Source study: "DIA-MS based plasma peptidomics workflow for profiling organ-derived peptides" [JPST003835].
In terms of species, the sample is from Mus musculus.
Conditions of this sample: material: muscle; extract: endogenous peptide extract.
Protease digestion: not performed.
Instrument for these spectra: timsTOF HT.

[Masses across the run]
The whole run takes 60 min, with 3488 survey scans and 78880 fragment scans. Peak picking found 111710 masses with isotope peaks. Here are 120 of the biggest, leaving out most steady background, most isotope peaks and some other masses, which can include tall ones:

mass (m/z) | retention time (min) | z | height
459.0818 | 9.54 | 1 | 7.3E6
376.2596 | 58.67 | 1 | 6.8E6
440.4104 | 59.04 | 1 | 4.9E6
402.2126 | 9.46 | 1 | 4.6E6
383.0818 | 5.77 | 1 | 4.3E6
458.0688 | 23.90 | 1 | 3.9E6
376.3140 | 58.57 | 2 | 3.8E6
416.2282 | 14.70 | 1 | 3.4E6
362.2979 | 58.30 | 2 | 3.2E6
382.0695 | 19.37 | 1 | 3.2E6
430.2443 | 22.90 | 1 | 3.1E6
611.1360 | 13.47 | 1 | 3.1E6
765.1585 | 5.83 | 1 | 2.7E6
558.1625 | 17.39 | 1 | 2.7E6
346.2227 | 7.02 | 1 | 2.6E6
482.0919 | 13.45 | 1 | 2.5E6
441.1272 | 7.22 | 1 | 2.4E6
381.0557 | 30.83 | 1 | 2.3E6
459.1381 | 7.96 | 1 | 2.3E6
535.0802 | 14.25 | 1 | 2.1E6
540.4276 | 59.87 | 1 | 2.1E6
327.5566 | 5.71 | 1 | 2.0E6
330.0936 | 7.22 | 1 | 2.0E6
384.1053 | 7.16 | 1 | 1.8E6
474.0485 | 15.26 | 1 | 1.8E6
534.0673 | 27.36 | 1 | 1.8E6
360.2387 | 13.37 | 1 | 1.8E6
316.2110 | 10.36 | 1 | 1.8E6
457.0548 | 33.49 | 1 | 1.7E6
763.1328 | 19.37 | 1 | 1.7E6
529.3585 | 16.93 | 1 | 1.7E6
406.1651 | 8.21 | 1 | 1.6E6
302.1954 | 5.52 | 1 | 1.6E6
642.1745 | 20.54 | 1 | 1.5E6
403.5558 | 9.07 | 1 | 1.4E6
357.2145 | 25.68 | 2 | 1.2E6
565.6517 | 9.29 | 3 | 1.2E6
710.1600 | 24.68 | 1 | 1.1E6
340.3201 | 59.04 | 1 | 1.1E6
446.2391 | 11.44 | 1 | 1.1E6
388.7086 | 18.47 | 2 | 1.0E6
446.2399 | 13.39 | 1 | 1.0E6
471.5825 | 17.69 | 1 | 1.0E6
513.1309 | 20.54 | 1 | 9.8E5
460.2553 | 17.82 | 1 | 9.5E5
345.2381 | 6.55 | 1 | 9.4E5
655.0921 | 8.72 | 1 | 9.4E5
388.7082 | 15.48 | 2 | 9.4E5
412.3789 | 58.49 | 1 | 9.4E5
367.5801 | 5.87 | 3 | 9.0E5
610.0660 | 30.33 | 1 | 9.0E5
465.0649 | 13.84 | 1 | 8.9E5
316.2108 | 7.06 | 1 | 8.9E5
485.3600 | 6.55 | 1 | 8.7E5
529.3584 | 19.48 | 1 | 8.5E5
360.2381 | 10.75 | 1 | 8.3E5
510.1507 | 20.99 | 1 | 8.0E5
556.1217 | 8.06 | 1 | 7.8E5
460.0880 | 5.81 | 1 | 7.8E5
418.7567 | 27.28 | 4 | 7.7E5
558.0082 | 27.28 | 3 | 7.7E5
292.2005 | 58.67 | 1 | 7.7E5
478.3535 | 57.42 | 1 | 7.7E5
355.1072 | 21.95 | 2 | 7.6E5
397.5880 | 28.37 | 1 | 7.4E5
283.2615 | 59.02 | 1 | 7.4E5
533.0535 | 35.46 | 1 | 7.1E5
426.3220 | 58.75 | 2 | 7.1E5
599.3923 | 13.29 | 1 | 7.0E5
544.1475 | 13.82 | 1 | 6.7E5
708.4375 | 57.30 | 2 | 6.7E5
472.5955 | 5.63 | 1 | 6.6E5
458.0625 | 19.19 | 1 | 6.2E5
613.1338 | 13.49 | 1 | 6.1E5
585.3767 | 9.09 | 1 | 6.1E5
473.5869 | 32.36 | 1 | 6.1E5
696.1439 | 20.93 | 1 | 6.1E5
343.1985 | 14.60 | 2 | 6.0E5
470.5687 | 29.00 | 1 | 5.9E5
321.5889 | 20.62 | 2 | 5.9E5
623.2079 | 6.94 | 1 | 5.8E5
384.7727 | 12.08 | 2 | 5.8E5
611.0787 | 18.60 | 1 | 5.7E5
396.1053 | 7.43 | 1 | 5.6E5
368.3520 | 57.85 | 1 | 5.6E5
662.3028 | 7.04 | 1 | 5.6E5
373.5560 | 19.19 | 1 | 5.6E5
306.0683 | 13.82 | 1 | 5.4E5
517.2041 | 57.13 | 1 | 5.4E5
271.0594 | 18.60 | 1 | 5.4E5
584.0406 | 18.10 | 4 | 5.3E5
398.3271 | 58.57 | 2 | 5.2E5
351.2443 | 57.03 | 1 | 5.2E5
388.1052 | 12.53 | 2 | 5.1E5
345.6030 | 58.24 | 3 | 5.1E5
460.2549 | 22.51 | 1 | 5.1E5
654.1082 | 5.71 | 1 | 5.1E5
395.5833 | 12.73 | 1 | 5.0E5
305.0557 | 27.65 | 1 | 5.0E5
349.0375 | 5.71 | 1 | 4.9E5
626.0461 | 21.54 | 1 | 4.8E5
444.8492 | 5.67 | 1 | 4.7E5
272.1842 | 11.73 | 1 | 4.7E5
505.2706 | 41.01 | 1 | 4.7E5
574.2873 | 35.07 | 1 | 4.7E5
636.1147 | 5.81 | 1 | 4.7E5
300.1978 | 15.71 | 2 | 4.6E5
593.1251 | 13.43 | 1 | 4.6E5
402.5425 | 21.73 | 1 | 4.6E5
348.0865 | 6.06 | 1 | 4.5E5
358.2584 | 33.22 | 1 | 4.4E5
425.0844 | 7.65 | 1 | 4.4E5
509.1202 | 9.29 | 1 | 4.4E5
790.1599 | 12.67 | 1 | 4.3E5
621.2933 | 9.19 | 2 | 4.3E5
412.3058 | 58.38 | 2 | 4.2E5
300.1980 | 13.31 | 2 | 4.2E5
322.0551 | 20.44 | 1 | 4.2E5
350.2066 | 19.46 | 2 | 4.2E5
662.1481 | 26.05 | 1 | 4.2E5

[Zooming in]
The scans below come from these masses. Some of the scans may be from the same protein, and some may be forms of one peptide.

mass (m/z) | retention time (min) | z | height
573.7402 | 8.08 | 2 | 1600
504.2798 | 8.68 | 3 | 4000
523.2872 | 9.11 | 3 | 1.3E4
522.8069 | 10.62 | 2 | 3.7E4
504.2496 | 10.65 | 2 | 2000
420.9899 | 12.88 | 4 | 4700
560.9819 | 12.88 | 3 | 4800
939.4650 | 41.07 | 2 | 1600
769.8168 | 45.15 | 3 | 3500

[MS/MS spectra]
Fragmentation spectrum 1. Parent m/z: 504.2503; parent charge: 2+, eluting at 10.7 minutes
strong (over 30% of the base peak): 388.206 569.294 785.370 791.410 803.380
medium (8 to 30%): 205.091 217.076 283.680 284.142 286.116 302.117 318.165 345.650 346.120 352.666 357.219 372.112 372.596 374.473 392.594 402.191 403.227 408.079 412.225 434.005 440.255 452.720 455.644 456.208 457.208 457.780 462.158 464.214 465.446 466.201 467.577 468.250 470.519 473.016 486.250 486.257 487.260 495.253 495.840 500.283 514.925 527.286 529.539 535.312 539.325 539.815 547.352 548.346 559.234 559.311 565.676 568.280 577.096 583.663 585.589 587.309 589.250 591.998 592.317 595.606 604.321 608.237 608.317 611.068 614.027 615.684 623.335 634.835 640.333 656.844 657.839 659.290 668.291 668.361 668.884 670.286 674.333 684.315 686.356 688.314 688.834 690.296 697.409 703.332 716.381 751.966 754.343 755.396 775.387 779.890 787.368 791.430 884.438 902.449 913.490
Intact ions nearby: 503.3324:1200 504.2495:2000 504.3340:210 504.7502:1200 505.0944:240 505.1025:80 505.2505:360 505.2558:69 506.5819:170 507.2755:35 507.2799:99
Peptide call: SEEDKLTVS
Posterior probability: 0.99
Peak identities:
  791.41 y7
  803.38 b7
  785.37 b7-H2O
  589.25 b5
  775.39 a7
  547.35 y5
  884.44 b8-H2O
  402.19 b7(2+)
  286.12 b5-H2O(2+)
  486.26 int EDKL
  902.45 b8
  684.32 b6-H2O
  495.25 prec-H2O(2+)
  346.12 b3

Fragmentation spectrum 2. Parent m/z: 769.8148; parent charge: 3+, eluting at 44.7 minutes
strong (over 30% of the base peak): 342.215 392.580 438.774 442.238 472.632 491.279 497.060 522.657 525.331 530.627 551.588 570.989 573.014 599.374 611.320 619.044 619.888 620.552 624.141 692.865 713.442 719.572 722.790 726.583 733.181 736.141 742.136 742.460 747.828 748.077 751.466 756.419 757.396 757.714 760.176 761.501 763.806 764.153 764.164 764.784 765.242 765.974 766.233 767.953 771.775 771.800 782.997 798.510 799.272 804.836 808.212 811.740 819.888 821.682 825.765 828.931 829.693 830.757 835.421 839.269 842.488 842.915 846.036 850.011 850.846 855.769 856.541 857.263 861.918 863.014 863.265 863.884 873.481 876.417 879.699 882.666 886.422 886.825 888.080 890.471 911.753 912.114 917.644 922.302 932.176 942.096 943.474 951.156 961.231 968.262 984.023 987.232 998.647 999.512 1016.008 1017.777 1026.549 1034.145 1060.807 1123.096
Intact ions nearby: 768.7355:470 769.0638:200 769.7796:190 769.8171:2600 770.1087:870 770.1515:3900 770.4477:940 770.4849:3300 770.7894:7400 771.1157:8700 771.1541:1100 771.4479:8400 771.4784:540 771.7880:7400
Peptide call: none found

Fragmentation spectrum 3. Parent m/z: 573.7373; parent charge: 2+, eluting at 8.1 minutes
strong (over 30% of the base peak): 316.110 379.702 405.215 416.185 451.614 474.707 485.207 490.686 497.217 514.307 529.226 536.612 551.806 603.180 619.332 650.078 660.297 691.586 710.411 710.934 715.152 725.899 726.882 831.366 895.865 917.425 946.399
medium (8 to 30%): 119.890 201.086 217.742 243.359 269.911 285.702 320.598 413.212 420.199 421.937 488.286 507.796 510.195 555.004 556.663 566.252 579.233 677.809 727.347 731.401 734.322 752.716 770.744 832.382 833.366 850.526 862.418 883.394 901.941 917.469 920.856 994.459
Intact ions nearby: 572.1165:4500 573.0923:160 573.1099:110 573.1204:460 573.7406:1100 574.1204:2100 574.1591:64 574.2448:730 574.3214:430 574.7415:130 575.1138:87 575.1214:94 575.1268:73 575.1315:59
Peptide call: not identified

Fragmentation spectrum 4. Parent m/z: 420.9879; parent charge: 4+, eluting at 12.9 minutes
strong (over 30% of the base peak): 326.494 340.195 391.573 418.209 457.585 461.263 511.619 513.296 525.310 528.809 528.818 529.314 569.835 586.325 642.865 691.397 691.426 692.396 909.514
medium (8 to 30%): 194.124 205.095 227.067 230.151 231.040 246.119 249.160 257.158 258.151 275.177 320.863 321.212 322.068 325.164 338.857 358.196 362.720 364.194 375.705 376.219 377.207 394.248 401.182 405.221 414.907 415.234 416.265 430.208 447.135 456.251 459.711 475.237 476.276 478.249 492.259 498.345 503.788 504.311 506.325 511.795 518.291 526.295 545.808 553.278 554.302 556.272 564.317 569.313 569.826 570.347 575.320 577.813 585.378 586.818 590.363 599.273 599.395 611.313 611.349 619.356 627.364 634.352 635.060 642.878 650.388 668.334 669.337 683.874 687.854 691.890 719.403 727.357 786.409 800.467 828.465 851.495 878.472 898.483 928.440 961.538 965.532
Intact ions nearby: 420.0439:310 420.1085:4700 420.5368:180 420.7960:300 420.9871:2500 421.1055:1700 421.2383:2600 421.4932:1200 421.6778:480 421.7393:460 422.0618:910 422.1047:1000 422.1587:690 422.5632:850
Peptide call: IGEPIDERGPIKTKQ
Posterior probability: 0.99
Peak identities:
  461.26 y12(3+)
  586.33 y10(2+)
  642.87 y11(2+)
  691.40 y12(2+)
  528.81 y9(2+)
  577.81 y10-NH3(2+)
  504.31 y4
  376.22 y3
  475.24 b9-H2O(2+)
  275.18 y2
  634.35 y11-NH3(2+)
  257.16 y2-H2O
  599.40 y5-H2O

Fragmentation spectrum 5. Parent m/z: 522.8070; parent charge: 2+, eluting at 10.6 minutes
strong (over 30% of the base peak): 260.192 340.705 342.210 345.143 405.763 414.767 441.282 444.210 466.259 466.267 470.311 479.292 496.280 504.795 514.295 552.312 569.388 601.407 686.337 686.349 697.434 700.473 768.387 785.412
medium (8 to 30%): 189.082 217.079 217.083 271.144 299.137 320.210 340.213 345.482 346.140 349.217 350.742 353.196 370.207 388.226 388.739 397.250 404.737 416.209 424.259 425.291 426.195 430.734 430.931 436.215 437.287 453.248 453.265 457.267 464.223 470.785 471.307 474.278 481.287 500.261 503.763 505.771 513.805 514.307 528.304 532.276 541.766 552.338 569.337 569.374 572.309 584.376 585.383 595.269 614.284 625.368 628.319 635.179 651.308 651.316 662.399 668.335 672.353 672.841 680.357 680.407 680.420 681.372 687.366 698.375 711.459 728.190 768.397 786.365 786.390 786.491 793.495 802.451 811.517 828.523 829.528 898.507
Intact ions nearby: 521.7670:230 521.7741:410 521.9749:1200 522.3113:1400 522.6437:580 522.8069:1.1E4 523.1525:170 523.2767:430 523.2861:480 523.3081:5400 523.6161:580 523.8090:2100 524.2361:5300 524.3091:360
Peptide call: SEQVKNVKL
Posterior probability: 0.99
Peak identities:
  785.41 b7
  601.41 y5
  345.14 b3
  700.47 y6
  444.21 b4
  441.28 int VKNV
  414.77 y7(2+)
  686.35 b6
  479.29 y8(2+)
  768.39 b7-NH3
  470.31 int KNVK
  514.30 prec-NH3(2+)
  260.19 y2
  828.52 y7
  572.31 b5
  457.27 b8(2+)
  668.34 b6-H2O
  217.08 b2
  811.52 y7-NH3
  470.79 y8-NH3(2+)
  584.38 y5-NH3
  426.20 b4-H2O
  513.81 prec-H2O(2+)
  350.74 y6(2+)

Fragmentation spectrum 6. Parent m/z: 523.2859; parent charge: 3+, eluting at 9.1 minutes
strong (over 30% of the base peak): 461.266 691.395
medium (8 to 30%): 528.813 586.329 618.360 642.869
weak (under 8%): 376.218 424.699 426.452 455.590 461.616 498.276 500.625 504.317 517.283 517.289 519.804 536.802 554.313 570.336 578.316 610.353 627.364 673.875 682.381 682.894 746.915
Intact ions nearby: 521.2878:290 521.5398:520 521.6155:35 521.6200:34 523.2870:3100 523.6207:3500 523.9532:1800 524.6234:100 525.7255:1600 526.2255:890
Against scan 4, the neutral mass is about 113.09 Da lighter. Shared peaks include that scan's y3, y4, y9(2+), y10(2+), y11(2+), y12(2+) and y12(3+).
Peptide call: GEPIDERGPIKTKQ
Posterior probability: 0.90
Peak identities:
  461.27 y12(3+)
  691.40 y12(2+)
  586.33 y10(2+)
  642.87 y11(2+)
  528.81 y9(2+)
  504.32 y4
  376.22 y3
  519.80 y9-H2O(2+)
  746.92 y13-H2O(2+)
  517.28 prec-H2O(3+)

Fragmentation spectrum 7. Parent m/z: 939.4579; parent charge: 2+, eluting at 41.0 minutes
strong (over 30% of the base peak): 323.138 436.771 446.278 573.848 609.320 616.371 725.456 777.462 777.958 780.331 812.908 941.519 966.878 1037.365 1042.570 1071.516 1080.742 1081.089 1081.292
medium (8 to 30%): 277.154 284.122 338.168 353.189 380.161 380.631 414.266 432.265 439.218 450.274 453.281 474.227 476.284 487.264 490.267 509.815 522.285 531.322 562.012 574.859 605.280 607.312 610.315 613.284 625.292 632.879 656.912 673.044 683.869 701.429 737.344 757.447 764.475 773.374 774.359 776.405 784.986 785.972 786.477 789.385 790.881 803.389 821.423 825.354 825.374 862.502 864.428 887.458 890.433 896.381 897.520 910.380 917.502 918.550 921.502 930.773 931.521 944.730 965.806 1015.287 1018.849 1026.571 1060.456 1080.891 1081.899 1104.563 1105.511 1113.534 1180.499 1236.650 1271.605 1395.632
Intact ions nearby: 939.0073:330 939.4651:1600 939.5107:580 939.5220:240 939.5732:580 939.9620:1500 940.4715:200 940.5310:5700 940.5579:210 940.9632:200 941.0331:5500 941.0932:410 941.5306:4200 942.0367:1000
Peptide call: IYVPADDLTDPAPATTFA
Posterior probability: 0.90
Peak identities:
  439.22 y4
  607.31 y6
  890.43 y9
  338.17 y3
  277.15 b2
  1271.61 b12
  774.36 b7
  887.46 b8
  1104.56 y11

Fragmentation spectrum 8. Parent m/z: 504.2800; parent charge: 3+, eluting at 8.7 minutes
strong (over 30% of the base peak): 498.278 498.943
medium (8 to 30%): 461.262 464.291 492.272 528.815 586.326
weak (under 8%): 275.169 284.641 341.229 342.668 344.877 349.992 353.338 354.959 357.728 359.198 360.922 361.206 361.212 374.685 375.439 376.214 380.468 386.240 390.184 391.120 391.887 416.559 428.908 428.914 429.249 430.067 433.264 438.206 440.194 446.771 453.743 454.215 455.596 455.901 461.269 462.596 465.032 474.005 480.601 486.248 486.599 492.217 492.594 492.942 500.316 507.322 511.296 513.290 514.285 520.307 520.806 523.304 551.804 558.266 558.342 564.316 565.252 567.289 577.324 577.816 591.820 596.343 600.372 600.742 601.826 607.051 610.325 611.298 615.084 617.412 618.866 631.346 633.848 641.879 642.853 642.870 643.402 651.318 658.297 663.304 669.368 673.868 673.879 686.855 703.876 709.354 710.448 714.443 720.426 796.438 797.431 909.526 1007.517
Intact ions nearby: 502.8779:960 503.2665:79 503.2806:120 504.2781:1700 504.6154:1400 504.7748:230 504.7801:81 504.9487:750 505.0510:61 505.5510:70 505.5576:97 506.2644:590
Against scan 6, the neutral mass is about 57.02 Da lighter. Shared peaks include that scan's y3, y9(2+), y10(2+), y11(2+) and y12(3+).
Peptide call: EPIDERGPIKTKQ
Posterior probability: 0.99
Peak identities:
  498.28 prec-H2O(3+)
  586.33 y10(2+)
  528.82 y9(2+)
  461.26 y12(3+)
  464.29 y8(2+)
  642.87 y11(2+)
  577.82 y10-NH3(2+)
  577.32 y10-H2O(2+)
  673.88 b12-H2O(2+)
  275.17 y2
  357.73 y6(2+)
  390.18 b7-H2O(2+)
  376.21 y3
  600.37 y5-NH3
  428.91 y11(3+)
  714.44 y6
  386.24 y7(2+)
  520.31 y9-NH3(2+)
  520.81 y9-NH3(2+) iso1
  1007.52 b9
  610.33 b11-NH3(2+)
  359.20 y3-NH3

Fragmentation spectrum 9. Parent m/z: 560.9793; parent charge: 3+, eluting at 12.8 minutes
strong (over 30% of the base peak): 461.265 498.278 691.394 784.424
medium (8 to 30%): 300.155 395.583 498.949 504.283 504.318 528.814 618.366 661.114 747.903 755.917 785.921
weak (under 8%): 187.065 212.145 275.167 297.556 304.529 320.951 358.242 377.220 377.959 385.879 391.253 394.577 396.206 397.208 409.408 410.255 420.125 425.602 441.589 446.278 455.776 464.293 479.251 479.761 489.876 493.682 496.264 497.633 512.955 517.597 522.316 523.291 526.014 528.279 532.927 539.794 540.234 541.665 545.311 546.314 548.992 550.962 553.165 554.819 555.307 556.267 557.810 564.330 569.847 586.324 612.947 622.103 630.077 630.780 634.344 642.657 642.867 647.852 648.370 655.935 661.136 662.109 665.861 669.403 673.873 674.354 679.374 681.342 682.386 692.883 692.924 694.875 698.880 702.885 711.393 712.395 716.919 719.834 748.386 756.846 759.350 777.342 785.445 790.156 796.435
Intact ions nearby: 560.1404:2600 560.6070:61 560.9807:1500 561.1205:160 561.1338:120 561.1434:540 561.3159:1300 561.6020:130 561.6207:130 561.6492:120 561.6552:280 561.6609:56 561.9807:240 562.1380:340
Same neutral mass as scan 4, at another charge and at about the same time. Shared peaks include that scan's y4, y9(2+), y10(2+), y11(2+), y12(2+) and y12(3+).
Peptide call: IGEPIDERGPIKTKQ
Posterior probability: 0.99
Peak identities:
  691.39 y12(2+)
  784.42 y14(2+)
  461.27 y12(3+)
  528.81 y9(2+)
  504.32 y4
  300.16 b3
  755.92 y13(2+)
  555.31 prec-NH3(3+)
  586.32 y10(2+)
  682.39 y12-H2O(2+)
  464.29 y8(2+)
  634.34 y11-NH3(2+)
  275.17 y2
  694.88 b13-H2O(2+)
  397.21 b4
  642.87 y11(2+)
  455.78 y8-NH3(2+)
  358.24 int KTK

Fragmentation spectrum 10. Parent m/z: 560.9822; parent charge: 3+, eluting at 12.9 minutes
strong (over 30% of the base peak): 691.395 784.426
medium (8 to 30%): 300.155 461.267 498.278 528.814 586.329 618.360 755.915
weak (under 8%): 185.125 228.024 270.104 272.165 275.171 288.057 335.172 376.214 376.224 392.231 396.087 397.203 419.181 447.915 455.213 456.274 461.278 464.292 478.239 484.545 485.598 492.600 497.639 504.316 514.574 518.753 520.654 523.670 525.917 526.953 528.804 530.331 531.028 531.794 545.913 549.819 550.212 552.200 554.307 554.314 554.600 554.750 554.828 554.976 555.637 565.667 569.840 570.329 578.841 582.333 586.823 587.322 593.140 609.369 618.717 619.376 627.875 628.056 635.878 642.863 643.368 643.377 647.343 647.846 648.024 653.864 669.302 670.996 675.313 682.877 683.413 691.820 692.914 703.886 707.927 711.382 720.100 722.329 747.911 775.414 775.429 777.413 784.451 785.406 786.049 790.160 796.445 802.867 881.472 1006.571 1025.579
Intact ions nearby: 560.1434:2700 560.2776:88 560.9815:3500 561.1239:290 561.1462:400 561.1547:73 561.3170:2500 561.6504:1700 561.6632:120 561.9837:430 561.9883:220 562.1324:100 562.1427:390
Same neutral mass as scan 4, in a different charge state and at about the same time. The peaks in common include scan 4's y2, y3, y4, y9(2+), y10(2+), y11(2+), y12(2+) and y12(3+).
Peptide call: IGEPIDERGPIKTKQ
Posterior probability: 0.99
Peak identities:
  691.40 y12(2+)
  784.43 y14(2+)
  461.27 y12(3+)
  300.16 b3
  528.81 y9(2+)
  755.92 y13(2+)
  586.33 y10(2+)
  275.17 y2
  775.41 y14-H2O(2+)
  504.32 y4
  376.22 y3
  682.88 y12-NH3(2+)
  397.20 b4
  464.29 y8(2+)
  703.89 b13(2+)
  455.21 int EPID
  272.17 a3
  642.86 y11(2+)
  554.98 prec-H2O(3+)

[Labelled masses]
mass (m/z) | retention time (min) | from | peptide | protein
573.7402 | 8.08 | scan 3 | unknown | -
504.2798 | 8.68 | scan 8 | EPIDERGPIKTKQ | Atp5f1b
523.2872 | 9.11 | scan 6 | GEPIDERGPIKTKQ | Atp5f1b
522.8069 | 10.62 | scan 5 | SEQVKNVKL | Fkbp3
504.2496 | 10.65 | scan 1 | SEEDKLTVS | Atp5f1b
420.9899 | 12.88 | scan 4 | IGEPIDERGPIKTKQ | Atp5f1b
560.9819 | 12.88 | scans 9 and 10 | IGEPIDERGPIKTKQ | Atp5f1b
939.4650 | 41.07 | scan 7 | IYVPADDLTDPAPATTFA | Atp5f1b
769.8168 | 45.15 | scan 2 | unknown | -

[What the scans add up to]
- Scans 1, 4, 6, 7, 8, 9 and 10: 5 peptides of ATP synthase F(1) complex catalytic subunit beta, mitochondrial (Atp5f1b, P56480). These scans cover residues 148-162, 360-377 and 447-455 of its 529 residues.